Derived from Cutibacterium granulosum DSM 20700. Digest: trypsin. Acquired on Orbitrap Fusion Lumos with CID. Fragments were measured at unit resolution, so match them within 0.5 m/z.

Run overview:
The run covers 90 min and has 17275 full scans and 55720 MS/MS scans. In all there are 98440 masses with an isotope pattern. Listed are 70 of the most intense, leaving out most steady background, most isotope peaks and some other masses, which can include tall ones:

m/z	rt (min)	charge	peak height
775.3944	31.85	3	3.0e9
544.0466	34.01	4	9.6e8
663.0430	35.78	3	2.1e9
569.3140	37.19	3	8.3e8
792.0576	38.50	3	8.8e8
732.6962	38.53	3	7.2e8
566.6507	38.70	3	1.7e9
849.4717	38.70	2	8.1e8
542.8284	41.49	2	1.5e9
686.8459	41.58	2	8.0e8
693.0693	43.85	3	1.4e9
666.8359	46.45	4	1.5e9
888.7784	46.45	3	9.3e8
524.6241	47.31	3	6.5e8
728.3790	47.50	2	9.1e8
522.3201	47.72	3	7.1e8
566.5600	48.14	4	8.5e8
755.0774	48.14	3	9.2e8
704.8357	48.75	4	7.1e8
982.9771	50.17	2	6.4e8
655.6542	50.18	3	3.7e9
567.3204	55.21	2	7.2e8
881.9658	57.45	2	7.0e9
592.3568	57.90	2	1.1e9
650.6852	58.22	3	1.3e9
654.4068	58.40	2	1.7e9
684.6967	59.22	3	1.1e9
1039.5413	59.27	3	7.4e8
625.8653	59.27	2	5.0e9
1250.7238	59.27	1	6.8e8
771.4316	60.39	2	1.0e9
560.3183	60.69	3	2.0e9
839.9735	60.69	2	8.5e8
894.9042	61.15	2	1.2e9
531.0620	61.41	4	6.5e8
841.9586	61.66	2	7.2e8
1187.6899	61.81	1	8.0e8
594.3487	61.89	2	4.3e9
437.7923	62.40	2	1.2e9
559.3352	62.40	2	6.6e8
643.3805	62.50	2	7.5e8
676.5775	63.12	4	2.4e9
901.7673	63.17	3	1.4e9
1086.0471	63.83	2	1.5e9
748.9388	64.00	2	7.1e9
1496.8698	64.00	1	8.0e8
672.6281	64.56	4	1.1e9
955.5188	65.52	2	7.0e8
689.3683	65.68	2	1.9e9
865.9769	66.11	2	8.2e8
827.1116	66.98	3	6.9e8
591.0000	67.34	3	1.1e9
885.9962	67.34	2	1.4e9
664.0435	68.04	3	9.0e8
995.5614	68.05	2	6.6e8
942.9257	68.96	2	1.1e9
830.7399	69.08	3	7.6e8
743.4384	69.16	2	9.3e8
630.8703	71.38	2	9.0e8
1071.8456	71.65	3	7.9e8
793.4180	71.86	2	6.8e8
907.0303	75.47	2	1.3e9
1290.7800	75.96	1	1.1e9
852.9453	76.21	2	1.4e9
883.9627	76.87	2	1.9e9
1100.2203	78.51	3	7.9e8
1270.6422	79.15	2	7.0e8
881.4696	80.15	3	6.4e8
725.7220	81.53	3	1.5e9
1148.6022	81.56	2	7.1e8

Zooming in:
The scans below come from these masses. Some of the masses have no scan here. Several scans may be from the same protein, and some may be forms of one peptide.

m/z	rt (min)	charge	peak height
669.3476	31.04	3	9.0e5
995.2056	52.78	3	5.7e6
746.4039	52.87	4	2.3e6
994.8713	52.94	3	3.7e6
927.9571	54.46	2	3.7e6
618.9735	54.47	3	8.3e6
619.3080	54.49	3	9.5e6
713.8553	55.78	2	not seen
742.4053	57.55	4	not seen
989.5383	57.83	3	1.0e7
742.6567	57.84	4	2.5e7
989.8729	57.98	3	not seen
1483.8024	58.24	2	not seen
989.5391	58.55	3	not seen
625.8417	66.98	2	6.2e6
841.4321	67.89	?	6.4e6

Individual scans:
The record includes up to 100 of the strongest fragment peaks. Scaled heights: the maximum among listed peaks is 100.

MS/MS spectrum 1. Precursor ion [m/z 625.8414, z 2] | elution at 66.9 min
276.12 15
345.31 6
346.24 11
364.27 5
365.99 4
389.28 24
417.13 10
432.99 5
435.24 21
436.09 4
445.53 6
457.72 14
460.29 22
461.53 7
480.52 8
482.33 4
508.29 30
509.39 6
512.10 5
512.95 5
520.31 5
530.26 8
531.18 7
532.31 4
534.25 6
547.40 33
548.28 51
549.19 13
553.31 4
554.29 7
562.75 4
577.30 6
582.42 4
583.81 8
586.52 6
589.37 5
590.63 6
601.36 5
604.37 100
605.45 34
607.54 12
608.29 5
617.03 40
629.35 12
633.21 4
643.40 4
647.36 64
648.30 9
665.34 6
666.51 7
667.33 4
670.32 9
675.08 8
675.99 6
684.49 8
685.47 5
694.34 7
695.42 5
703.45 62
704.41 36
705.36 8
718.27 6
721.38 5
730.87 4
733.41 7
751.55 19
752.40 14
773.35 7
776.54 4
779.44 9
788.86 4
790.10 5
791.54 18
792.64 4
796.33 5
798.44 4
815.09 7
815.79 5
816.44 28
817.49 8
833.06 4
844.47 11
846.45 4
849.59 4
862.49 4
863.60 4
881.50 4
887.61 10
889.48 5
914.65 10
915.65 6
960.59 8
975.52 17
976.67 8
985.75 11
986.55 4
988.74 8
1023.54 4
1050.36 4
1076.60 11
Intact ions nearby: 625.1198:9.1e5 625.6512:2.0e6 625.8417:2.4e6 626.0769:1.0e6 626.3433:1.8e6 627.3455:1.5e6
Best match: DFTAIVGSALTR [99%]
Protein: VanW family protein (H641_07602, U1F9M5)
Fragment matches: y6 at 604.37, b6 at 647.36, y7 at 703.45, b5 at 548.28, p-18^2 at 617.03, y6 isotope at 605.45, y5 at 547.40, y8 at 816.44, y3 at 389.28, y4 at 460.29, b4 at 435.24, b8 at 791.54, b10 at 975.52, y2 at 276.12, b5 isotope at 549.19, b6-18 at 629.35, b3-18 at 346.24, b11 at 1076.60, b9-18 at 844.47, b4-18 at 417.13, y9 at 887.61, b6 isotope at 648.30, y10 at 988.74, y8 isotope at 817.49, b10 isotope at 976.67, b8-18 at 773.35, b3 at 364.27, a5 at 520.31, b8 isotope at 792.64, b4 isotope at 436.09, b9 at 862.49

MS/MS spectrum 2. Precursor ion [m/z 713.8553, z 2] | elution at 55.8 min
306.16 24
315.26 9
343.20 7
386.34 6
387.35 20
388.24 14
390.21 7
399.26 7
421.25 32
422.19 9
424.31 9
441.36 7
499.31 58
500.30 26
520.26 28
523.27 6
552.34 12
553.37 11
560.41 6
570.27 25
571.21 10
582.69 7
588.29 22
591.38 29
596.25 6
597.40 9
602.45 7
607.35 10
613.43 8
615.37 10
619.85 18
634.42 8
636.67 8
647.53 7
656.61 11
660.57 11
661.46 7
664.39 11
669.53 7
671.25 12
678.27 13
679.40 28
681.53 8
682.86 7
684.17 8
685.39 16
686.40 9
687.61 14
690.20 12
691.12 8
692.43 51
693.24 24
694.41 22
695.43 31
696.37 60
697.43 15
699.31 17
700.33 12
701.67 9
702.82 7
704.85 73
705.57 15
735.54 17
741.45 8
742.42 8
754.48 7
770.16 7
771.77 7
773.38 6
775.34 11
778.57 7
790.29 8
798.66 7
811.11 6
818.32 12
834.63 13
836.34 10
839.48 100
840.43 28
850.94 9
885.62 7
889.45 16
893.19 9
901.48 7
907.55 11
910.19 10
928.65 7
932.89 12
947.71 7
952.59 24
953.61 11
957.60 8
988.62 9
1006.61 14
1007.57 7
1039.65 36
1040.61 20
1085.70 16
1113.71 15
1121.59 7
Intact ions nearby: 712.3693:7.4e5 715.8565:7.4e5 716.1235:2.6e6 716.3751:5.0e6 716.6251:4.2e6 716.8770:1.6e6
Best match: TSAQSLFTAVDMR [99%]
Protein: Uncharacterized protein (L860_09235, A0A9X5R0L3)
Fragment matches: y7 at 839.48, p-18^2 at 704.85, y6 at 692.43, y9 at 1039.65, y3 at 421.25, y5 at 591.38, y4 at 520.26, y7 isotope at 840.43, b6-18 at 570.27, y8 at 952.59, y6 isotope at 693.24, y2 at 306.16, b6 at 588.29, y9 isotope at 1040.61, y11^2 at 619.85, b9-18 at 889.45, b10 at 1006.61, b4 at 388.24, b9 at 907.55, y8 isotope at 953.61, b6-18 isotope at 571.21, b10-18 at 988.62, y3 isotope at 422.19, b11 at 1121.59, b10 isotope at 1007.57, a6 at 560.41

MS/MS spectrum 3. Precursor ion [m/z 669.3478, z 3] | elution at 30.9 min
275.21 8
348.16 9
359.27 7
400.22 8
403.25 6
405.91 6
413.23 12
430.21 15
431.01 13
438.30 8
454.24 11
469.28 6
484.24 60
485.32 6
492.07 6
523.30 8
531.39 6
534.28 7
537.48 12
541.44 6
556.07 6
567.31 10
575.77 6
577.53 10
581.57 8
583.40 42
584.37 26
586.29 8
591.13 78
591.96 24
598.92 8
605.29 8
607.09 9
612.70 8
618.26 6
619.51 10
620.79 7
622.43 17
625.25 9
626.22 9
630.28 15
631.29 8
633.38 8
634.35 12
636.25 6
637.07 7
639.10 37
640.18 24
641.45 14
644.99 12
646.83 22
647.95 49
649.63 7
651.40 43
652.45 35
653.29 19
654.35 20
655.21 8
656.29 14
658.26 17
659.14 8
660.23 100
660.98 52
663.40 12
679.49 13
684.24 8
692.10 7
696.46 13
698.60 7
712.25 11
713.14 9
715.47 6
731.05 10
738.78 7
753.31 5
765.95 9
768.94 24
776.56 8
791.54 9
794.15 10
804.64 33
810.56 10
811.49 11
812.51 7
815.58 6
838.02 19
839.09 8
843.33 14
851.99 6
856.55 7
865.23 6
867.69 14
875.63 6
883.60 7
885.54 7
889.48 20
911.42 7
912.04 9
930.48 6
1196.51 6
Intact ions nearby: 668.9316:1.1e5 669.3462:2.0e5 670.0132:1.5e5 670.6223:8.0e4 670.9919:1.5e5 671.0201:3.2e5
Best match: AIM(+15.99)AQVHDSGGLNLVATHR [95%]
Protein: Uncharacterized protein (L860_09235, A0A9X5R0L3)
Fragment matches: y4 at 484.24, y5 at 583.40, y16^2 at 838.02, b6 at 630.28, b13^2 at 656.29, y6 at 696.46, p-18^3 at 663.40, y3 at 413.23, b14^2 at 712.25, y7 at 810.56, b6 isotope at 631.29, b12^2 at 598.92, y17^2 at 911.42, y7^2 at 405.91, b12 at 1196.51, b5 at 531.39, b4 at 403.25

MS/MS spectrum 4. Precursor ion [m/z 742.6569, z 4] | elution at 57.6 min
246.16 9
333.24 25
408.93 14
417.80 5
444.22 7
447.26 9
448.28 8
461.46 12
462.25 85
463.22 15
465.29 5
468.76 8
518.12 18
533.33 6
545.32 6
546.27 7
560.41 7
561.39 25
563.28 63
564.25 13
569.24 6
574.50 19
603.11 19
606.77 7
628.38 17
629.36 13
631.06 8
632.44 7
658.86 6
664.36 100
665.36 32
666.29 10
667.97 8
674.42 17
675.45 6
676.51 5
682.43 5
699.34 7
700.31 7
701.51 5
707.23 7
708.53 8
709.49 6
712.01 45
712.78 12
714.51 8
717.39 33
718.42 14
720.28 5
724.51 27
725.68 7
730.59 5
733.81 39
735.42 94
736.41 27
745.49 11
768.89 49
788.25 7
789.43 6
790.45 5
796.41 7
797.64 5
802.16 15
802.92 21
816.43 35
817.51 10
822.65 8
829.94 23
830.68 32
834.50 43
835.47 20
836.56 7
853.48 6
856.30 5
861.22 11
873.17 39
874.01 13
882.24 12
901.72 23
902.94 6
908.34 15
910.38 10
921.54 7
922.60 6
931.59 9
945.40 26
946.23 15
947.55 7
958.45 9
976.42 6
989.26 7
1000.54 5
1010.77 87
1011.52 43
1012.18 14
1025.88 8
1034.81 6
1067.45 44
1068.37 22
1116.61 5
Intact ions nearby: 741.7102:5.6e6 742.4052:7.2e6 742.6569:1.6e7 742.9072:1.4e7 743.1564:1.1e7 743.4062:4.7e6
Best match: VAERPAVVVLIGGTDDKPAMIVATTESAR at M+1 [99%]
Protein: Alanine--tRNA ligase (alaS, A0A9X5LU49)
Fragment matches: y6 at 664.36, y7 at 735.42, b20^2 at 1010.77, y4 at 462.25, y5 at 563.28, b21^3 at 712.01, b21^2 at 1067.45, y8 at 834.50, y8-18 at 816.43, y7-18 at 717.39, y6 isotope at 665.36, y7 isotope at 736.41, b19^2 at 945.40, y3 at 333.24, y15^2 at 802.92, y8 isotope at 835.47, b11^2 or b17^3 at 574.50, b12^2 at 603.11, b10^2 at 518.12, b20^3 at 674.42, y4 isotope at 463.22, y5 isotope at 564.25, y17^2 at 882.24, b9^2 at 461.46, y14^2 at 745.49, b17^2 at 861.22, y18^2 at 910.38, y8-18 isotope at 817.51, y2 at 246.16, b8 at 822.65, y4-18 at 444.22, b9 at 921.54, y9 at 947.55, y5-17 at 546.27, y5-18 at 545.32, b10 at 1034.81, y16^2 at 853.48, y8^2 at 417.80

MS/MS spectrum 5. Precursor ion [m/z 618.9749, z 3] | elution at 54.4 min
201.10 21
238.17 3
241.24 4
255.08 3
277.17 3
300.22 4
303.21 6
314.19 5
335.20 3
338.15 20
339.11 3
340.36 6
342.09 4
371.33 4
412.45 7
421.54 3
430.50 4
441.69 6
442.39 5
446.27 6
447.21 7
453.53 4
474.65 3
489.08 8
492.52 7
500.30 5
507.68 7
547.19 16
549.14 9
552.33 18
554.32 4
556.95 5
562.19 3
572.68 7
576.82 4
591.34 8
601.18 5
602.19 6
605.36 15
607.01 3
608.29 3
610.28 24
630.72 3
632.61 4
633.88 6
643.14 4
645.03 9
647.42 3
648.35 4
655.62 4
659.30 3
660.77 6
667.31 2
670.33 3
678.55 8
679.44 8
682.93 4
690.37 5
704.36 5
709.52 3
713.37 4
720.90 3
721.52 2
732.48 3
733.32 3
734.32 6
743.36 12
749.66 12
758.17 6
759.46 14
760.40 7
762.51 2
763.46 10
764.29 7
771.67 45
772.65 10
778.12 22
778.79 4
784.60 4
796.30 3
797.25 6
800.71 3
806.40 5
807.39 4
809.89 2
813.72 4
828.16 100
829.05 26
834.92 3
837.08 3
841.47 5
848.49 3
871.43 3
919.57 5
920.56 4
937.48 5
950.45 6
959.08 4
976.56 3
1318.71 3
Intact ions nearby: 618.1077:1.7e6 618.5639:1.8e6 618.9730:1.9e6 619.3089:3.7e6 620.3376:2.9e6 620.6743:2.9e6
Best match: TVIGEFTTTFPHADYR [99%]
Protein: VanW family protein (H641_07602, U1F9M5)
Fragment matches: y14^2 at 828.16, y13^2 at 771.67, b2 at 201.10, y2 at 338.15, y14^3 at 552.33, b14^2 at 759.46, b10^2 at 549.14, b9 at 950.45, b3 at 314.19, b5 at 500.30, b4 at 371.33, b6 at 647.42

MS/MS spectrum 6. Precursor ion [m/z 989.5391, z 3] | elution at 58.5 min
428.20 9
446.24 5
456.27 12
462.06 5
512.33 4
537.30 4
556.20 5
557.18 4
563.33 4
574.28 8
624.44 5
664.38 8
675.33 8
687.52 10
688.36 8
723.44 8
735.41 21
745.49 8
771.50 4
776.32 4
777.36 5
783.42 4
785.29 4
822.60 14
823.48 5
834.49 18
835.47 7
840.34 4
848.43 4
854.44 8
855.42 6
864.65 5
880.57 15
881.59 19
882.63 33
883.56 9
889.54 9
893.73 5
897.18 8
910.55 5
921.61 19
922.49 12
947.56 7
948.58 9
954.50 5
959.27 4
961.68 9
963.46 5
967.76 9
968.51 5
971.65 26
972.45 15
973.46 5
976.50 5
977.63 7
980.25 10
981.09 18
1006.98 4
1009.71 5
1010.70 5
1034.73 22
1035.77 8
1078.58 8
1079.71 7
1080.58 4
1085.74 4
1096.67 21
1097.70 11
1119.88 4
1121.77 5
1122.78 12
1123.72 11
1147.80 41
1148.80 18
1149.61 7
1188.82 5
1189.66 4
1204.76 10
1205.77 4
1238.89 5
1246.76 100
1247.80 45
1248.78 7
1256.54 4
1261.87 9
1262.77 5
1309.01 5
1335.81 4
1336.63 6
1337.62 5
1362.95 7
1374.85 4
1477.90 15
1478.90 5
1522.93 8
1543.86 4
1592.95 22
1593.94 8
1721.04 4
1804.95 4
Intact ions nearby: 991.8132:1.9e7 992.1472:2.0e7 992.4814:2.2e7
Best match: VAERPAVVVLIGGTDDKPAMIVATTESAR [99%]
Protein: Alanine--tRNA ligase (alaS, A0A9X5LU49)
Fragment matches: y12 at 1246.76, y12 isotope at 1247.80, b11 at 1147.80, b16 at 1592.95, b10 at 1034.73, y7 at 735.41, b9 at 921.61, b11 isotope at 1148.80, y8 at 834.49, b15 at 1477.90, b8 at 822.60, y22^2 at 1122.78, b9 isotope at 922.49, b4 at 456.27, b12 at 1204.76, b13 at 1261.87, b16 isotope at 1593.94, b7 at 723.44, b10 isotope at 1035.77, y10 at 1078.58, y6 at 664.38, y14^2 at 745.49, y9 at 947.56, b14 at 1362.95, y8 isotope at 835.47, b15 isotope at 1478.90, y18^2 at 910.55, b13 isotope at 1262.77, b6 at 624.44, b8 isotope at 823.48, y5 at 563.33, b12 isotope at 1205.77, y13 at 1374.85, b17 at 1721.04

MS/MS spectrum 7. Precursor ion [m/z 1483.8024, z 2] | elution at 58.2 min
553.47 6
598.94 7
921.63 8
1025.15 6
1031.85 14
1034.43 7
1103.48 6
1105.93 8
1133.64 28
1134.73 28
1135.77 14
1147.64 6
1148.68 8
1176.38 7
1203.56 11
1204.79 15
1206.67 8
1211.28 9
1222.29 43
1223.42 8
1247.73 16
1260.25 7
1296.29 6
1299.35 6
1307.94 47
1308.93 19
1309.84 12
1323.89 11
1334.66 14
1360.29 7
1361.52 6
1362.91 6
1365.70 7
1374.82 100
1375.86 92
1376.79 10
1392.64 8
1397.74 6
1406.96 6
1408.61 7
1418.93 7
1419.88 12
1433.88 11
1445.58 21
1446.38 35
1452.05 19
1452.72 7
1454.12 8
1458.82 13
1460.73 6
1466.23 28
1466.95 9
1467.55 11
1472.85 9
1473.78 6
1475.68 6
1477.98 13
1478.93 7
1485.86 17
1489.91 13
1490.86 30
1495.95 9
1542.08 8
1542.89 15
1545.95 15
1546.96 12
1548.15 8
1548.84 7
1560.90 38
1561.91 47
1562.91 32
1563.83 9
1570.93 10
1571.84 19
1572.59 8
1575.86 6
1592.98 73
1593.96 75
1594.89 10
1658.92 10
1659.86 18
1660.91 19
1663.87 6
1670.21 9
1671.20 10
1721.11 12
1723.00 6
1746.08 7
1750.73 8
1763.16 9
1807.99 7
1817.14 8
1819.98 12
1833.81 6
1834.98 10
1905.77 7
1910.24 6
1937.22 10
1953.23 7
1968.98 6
Same neutral mass as scan 6, in a different charge state and at about the same time. Shared peaks include scan 6's b9, b11, b12, b14, b15, b16, b17 and y13.
Best match: VAERPAVVVLIGGTDDKPAMIVATTESAR [90%]
Protein: Alanine--tRNA ligase (alaS, A0A9X5LU49)
Fragment matches: y13 at 1374.82, y13 isotope at 1375.86, b16 isotope at 1593.96, b16 at 1592.98, b12 at 1204.79, b15 at 1477.98, y14 at 1489.91, b17 at 1721.11, y18 at 1819.98, y17 at 1763.16, y14-17 at 1472.85, b9 at 921.63, b15 isotope at 1478.93, b11 at 1147.64, y14-17 isotope at 1473.78, b16-17 at 1575.86, b5 at 553.47, b14 at 1362.91, b15-17 at 1460.73

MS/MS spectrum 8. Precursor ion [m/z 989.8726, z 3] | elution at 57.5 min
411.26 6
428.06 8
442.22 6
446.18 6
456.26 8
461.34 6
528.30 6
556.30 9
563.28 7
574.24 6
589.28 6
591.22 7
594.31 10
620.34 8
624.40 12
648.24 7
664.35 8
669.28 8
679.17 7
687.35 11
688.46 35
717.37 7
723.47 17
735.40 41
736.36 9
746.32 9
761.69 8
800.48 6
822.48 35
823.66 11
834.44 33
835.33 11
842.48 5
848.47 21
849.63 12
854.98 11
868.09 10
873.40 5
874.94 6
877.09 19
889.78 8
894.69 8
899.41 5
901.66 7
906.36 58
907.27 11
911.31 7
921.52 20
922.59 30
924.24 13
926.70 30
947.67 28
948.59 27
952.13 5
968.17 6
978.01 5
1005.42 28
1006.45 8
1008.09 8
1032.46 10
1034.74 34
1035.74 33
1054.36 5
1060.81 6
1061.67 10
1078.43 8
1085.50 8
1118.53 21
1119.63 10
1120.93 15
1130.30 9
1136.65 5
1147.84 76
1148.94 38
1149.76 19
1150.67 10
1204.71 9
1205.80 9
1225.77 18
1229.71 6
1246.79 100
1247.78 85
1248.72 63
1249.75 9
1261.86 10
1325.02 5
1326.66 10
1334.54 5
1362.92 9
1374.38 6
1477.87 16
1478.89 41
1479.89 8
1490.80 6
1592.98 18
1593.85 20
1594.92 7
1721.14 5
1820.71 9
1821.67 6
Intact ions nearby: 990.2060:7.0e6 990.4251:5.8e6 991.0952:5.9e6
Best match: VAERPAVVVLIGGTDDKPAMIVATTESAR at M+1 [75%]
Protein: Alanine--tRNA ligase (alaS, A0A9X5LU49), if the peptide is right
Fragment matches: y12 at 1246.79, y12 isotope at 1247.78, b11 at 1147.84, y7 at 735.40, b11 isotope at 1148.94, b8 at 822.48, b10 at 1034.74, y8 at 834.44, y9 at 947.67, b9 at 921.52, b16 isotope at 1593.85, b16 at 1592.98, b7 at 723.47, b15 at 1477.87, b6 at 624.40, y8 isotope at 835.33, b8 isotope at 823.66, y10-17 at 1061.67, b13 at 1261.86, y7 isotope at 736.36, b14 at 1362.92, b12 at 1204.71, y6 at 664.35, b4 at 456.26, y10 at 1078.43, y7-18 at 717.37, y5 at 563.28, b9^2 at 461.34, y12-17 at 1229.71, b17 at 1721.14, y26^2 at 1334.54

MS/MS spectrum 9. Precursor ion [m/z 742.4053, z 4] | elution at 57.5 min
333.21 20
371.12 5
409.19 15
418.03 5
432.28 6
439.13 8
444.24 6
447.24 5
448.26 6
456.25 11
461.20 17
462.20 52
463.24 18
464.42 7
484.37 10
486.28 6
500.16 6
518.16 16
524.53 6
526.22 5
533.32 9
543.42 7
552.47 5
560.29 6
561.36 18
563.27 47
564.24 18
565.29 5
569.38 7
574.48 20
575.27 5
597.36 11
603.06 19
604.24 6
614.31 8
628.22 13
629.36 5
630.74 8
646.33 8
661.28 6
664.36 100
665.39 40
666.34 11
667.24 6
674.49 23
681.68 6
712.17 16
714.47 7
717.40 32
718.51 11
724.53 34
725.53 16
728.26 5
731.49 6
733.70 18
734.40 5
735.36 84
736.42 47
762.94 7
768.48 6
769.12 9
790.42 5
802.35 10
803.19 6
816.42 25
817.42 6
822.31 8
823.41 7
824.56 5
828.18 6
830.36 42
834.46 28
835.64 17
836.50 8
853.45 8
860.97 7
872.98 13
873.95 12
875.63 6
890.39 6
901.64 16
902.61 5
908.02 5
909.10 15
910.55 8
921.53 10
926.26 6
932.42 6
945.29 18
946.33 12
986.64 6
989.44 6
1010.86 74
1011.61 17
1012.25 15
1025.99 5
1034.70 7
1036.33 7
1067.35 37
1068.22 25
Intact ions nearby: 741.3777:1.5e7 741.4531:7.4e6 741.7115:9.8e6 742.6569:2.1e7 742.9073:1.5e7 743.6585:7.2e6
The same neutral mass as scan 6, at another charge. Shared peaks include scan 6's b4, b9, b10, y5, y6, y7, y8 and y18^2.
Best match: VAERPAVVVLIGGTDDKPAMIVATTESAR [99%]
Protein: Alanine--tRNA ligase (alaS, A0A9X5LU49)
Fragment matches: y6 at 664.36, y7 at 735.36, b20^2 at 1010.86, y4 at 462.20, y7 isotope at 736.42, y5 at 563.27, y6 isotope at 665.39, b21^2 at 1067.35, y7-18 at 717.40, y8 at 834.46, y8-18 at 816.42, y3 at 333.21, b11^2 or b17^3 at 574.48, b12^2 at 603.06, y5 isotope at 564.24, b19^2 at 945.29, y4 isotope at 463.24, b9^2 at 461.20, y8 isotope at 835.64, y7-18 isotope at 718.51, b4 at 456.25, b9 at 921.53, y6-18 at 646.33, y18^2 at 910.55, y16^2 at 853.45, b17^2 at 860.97, b10 at 1034.70, y4-18 at 444.24

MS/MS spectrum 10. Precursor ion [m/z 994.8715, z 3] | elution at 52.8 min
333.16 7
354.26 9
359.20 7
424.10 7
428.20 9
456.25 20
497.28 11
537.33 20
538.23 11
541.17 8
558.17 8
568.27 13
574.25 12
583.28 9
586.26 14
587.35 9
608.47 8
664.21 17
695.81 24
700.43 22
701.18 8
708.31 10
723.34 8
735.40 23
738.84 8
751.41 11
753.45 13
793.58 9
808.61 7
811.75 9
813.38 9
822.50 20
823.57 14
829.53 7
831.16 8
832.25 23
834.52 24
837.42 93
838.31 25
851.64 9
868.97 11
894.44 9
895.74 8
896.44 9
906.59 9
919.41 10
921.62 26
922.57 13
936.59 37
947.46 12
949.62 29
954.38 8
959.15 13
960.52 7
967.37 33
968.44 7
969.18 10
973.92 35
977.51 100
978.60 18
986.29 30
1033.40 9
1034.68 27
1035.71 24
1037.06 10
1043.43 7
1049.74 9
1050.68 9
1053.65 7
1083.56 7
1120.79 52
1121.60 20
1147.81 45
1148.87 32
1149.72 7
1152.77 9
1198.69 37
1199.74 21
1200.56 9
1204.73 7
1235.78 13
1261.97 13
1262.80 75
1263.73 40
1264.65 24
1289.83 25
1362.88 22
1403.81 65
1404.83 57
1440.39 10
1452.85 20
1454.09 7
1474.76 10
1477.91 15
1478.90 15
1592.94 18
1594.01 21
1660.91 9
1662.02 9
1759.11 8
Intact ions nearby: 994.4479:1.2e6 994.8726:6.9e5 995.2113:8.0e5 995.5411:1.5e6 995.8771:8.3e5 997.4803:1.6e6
Compared with scan 6, this peptide measures about 16.00 Da heavier. The peaks in common include that scan's b11, b12, b14, b15, b16, y7, y8 and y9. Shifted by that mass, divided by the ion's charge: scan 6's y12 to 1262.80, y14^2 to 753.45.
Best match: VAERPAVVVLIGGTDDKPAM(+15.99)IVATTESAR [99%]
Protein: Alanine--tRNA ligase (alaS, A0A9X5LU49)
Fragment matches: y12 at 1262.80, b11 at 1147.81, y12 isotope at 1263.73, b11 isotope at 1148.87, b10 at 1034.68, b9 at 921.62, y8 at 834.52, y7 at 735.40, b14 at 1362.88, b16 isotope at 1594.01, b8 at 822.50, b4 at 456.25, b16 at 1592.94, b15 isotope at 1478.90, b15 at 1477.91, y14^2 at 753.45, b9 isotope at 922.57, y9 at 947.46, y15^3 at 541.17, b7 at 723.34, b12 at 1204.73, y3 at 333.16

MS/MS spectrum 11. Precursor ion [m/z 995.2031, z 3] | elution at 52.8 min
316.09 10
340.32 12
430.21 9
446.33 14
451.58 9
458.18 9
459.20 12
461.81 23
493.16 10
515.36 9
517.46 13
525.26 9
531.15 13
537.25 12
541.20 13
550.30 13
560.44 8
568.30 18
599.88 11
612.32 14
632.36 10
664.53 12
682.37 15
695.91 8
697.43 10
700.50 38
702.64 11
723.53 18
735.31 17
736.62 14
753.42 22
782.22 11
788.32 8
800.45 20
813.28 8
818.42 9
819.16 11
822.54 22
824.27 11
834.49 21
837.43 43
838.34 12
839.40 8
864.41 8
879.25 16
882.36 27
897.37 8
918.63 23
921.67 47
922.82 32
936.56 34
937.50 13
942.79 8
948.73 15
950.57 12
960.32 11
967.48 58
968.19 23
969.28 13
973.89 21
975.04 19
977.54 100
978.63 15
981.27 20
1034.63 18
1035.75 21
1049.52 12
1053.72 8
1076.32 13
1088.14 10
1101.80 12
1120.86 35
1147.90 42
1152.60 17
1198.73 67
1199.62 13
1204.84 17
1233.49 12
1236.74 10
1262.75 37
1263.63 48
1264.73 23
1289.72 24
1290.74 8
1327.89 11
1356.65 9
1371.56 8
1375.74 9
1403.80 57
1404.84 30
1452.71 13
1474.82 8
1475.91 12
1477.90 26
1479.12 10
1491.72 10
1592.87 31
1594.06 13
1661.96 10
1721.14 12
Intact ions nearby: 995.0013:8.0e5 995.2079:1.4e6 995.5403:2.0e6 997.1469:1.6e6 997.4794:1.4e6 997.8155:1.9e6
Best match: VAERPAVVVLIGGTDDKPAM(+15.99)IVATTESAR at M+1 [99%]
Protein: Alanine--tRNA ligase (alaS, A0A9X5LU49)
Fragment matches: b9 at 921.67, b11 at 1147.90, y12 at 1262.75, b9 isotope at 922.82, b16 at 1592.87, b15 at 1477.90, y18^2 at 918.63, b8 at 822.54, y14^2 at 753.42, y8 at 834.49, b7 at 723.53, b10 at 1034.63, y7 at 735.31, b12 at 1204.84, b16 isotope at 1594.06, b17 at 1721.14, y6 at 664.53, y13^2 at 695.91

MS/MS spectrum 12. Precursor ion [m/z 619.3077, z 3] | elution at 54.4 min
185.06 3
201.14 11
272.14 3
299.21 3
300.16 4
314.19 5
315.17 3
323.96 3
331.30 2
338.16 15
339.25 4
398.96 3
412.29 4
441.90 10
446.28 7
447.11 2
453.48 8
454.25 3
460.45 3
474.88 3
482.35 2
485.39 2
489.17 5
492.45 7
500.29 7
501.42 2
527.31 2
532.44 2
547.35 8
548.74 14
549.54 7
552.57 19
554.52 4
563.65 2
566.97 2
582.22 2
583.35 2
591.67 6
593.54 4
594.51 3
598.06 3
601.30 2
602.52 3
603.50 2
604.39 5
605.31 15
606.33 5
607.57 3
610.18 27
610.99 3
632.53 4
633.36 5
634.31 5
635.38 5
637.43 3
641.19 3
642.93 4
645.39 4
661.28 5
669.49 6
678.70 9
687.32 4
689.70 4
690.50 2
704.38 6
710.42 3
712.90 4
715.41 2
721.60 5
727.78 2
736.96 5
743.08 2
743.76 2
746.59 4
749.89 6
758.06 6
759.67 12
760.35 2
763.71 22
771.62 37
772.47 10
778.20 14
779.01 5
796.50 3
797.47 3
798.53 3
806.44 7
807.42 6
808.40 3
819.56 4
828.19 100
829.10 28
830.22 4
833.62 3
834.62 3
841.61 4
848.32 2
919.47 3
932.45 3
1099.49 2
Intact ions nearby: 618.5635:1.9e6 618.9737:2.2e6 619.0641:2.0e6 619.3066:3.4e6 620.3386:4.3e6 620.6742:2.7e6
Best match: TVIGEFTTTFPHADYR at M+1 [99%]
Protein: VanW family protein (H641_07602, U1F9M5)
Fragment matches: y14^2 at 828.19, y13^2 at 771.62, y14^3 at 552.57, y2 at 338.16, b14^2 at 759.67, b2 at 201.14, y11^2 at 678.70, b5 at 500.29, y5 at 661.28, b3 at 314.19, b5 isotope at 501.42

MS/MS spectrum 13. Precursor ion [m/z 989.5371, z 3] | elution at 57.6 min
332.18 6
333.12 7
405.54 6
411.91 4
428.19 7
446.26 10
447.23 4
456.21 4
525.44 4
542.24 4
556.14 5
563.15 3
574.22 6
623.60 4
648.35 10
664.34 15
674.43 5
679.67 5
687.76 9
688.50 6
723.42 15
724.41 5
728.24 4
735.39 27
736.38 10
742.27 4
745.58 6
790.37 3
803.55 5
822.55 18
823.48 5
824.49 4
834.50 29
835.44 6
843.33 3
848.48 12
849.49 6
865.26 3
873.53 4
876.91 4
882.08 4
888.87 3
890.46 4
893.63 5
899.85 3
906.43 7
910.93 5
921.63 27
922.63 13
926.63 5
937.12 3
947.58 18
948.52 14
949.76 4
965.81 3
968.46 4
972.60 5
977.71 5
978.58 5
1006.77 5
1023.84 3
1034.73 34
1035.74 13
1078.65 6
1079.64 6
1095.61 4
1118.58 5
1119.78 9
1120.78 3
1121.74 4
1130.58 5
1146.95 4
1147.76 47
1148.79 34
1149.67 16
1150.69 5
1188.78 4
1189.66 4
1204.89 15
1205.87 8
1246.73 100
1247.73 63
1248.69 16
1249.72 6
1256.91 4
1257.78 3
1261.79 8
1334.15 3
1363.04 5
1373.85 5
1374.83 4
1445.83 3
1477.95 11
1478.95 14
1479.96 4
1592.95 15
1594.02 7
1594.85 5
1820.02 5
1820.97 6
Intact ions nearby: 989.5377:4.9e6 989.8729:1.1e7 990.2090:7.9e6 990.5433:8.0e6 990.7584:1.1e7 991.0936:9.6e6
Same neutral mass as scan 7, in a different charge state. Recurring here: that scan's b9, b11, b12, b15, b16 and y18.
Best match: VAERPAVVVLIGGTDDKPAMIVATTESAR [99%]
Protein: Alanine--tRNA ligase (alaS, A0A9X5LU49)
Fragment matches: y12 at 1246.73, y12 isotope at 1247.73, b11 at 1147.76, b10 at 1034.73, b11 isotope at 1148.79, y8 at 834.50, y7 at 735.39, b9 at 921.63, y9 at 947.58, b8 at 822.55, y11 at 1149.67, y6 at 664.34, b7 at 723.42, b16 at 1592.95, b12 at 1204.89, b10 isotope at 1035.74, b9 isotope at 922.63, b15 at 1477.95, y7 isotope at 736.38, a11 at 1119.78, b13 at 1261.79, b12 isotope at 1205.87, b16 isotope at 1594.02, y10 at 1078.65, y8 isotope at 835.44, y18 isotope at 1820.97, y14^2 at 745.58, y11 isotope at 1150.69, b8 isotope at 823.48, b7 isotope at 724.41, a9 at 893.63, y18 at 1820.02, y17^2 at 882.08, b8^2 at 411.91, y20^2 at 1023.84

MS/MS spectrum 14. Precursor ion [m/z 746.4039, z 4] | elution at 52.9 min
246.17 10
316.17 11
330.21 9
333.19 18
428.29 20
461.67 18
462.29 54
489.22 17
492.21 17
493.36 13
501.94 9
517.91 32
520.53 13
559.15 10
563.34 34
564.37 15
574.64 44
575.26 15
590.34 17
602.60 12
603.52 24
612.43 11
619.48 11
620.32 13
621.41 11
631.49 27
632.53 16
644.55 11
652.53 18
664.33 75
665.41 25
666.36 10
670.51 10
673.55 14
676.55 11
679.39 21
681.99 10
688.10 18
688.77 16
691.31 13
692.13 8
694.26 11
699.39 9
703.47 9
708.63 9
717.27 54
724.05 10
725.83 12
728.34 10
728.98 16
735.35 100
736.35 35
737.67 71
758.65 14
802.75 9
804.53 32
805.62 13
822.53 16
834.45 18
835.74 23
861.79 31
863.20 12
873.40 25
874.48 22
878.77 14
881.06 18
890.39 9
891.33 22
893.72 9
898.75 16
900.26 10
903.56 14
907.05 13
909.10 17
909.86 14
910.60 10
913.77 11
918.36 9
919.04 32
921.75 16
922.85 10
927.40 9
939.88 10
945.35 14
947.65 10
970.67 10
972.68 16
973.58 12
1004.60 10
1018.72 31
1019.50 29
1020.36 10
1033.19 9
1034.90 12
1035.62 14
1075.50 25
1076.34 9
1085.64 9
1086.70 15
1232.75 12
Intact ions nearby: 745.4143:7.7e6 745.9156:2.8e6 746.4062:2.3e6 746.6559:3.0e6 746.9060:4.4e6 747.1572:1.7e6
Same neutral mass as scan 10, at another charge and at about the same time. The peaks in common include scan 10's b8, y3, y7, y8 and y9.
Best match: VAERPAVVVLIGGTDDKPAM(+15.99)IVATTESAR [99%]
Protein: Alanine--tRNA ligase (alaS, A0A9X5LU49)
Fragment matches: y7 at 735.35, y6 at 664.33, y4 at 462.29, b21^3 at 717.27, y7 isotope at 736.35, y5 at 563.34, b10^2 at 517.91, b8-18 at 804.53, b20^2 at 1018.72, y16^2 at 861.79, y6 isotope at 665.41, y3 at 333.19, y8 at 834.45, b8 at 822.53, y5 isotope at 564.37, b19^2 at 945.35, b9-18 at 903.56, b8-18 isotope at 805.62, y2 at 246.17, y9 at 947.65, b14^2 at 681.99

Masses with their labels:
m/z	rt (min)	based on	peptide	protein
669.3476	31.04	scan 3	AIM(+15.99)AQVHDSGGLNLVATHR	Uncharacterized protein (A0A9X5R0L3)
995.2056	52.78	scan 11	VAERPAVVVLIGGTDDKPAM(+15.99)IVATTESAR at M+1	alaS
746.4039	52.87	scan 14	VAERPAVVVLIGGTDDKPAM(+15.99)IVATTESAR	alaS
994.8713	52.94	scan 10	VAERPAVVVLIGGTDDKPAM(+15.99)IVATTESAR	alaS
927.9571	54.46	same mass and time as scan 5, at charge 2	TVIGEFTTTFPHADYR	VanW family protein (U1F9M5)
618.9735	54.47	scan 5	TVIGEFTTTFPHADYR	VanW family protein (U1F9M5)
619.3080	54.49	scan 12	TVIGEFTTTFPHADYR at M+1	VanW family protein (U1F9M5)
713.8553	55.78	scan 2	TSAQSLFTAVDMR	Uncharacterized protein (A0A9X5R0L3)
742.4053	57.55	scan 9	VAERPAVVVLIGGTDDKPAMIVATTESAR	alaS
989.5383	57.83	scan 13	VAERPAVVVLIGGTDDKPAMIVATTESAR	alaS
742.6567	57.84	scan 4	VAERPAVVVLIGGTDDKPAMIVATTESAR at M+1	alaS
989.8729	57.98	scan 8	VAERPAVVVLIGGTDDKPAMIVATTESAR at M+1 (uncertain)	alaS, if the peptide is right
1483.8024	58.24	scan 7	VAERPAVVVLIGGTDDKPAMIVATTESAR	alaS
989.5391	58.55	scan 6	VAERPAVVVLIGGTDDKPAMIVATTESAR	alaS
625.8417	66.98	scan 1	DFTAIVGSALTR	VanW family protein (U1F9M5)
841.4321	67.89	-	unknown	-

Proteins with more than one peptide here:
- Scans 1, 5 and 12: 2 peptides of VanW family protein (H641_07602, U1F9M5). These scans cover residues 306-317 and 347-362 of its 577 residues.
- Scans 2 and 3: 2 peptides of Uncharacterized protein (L860_09235, A0A9X5R0L3). These scans cover residues 100-118 and 121-133 of its 215 residues.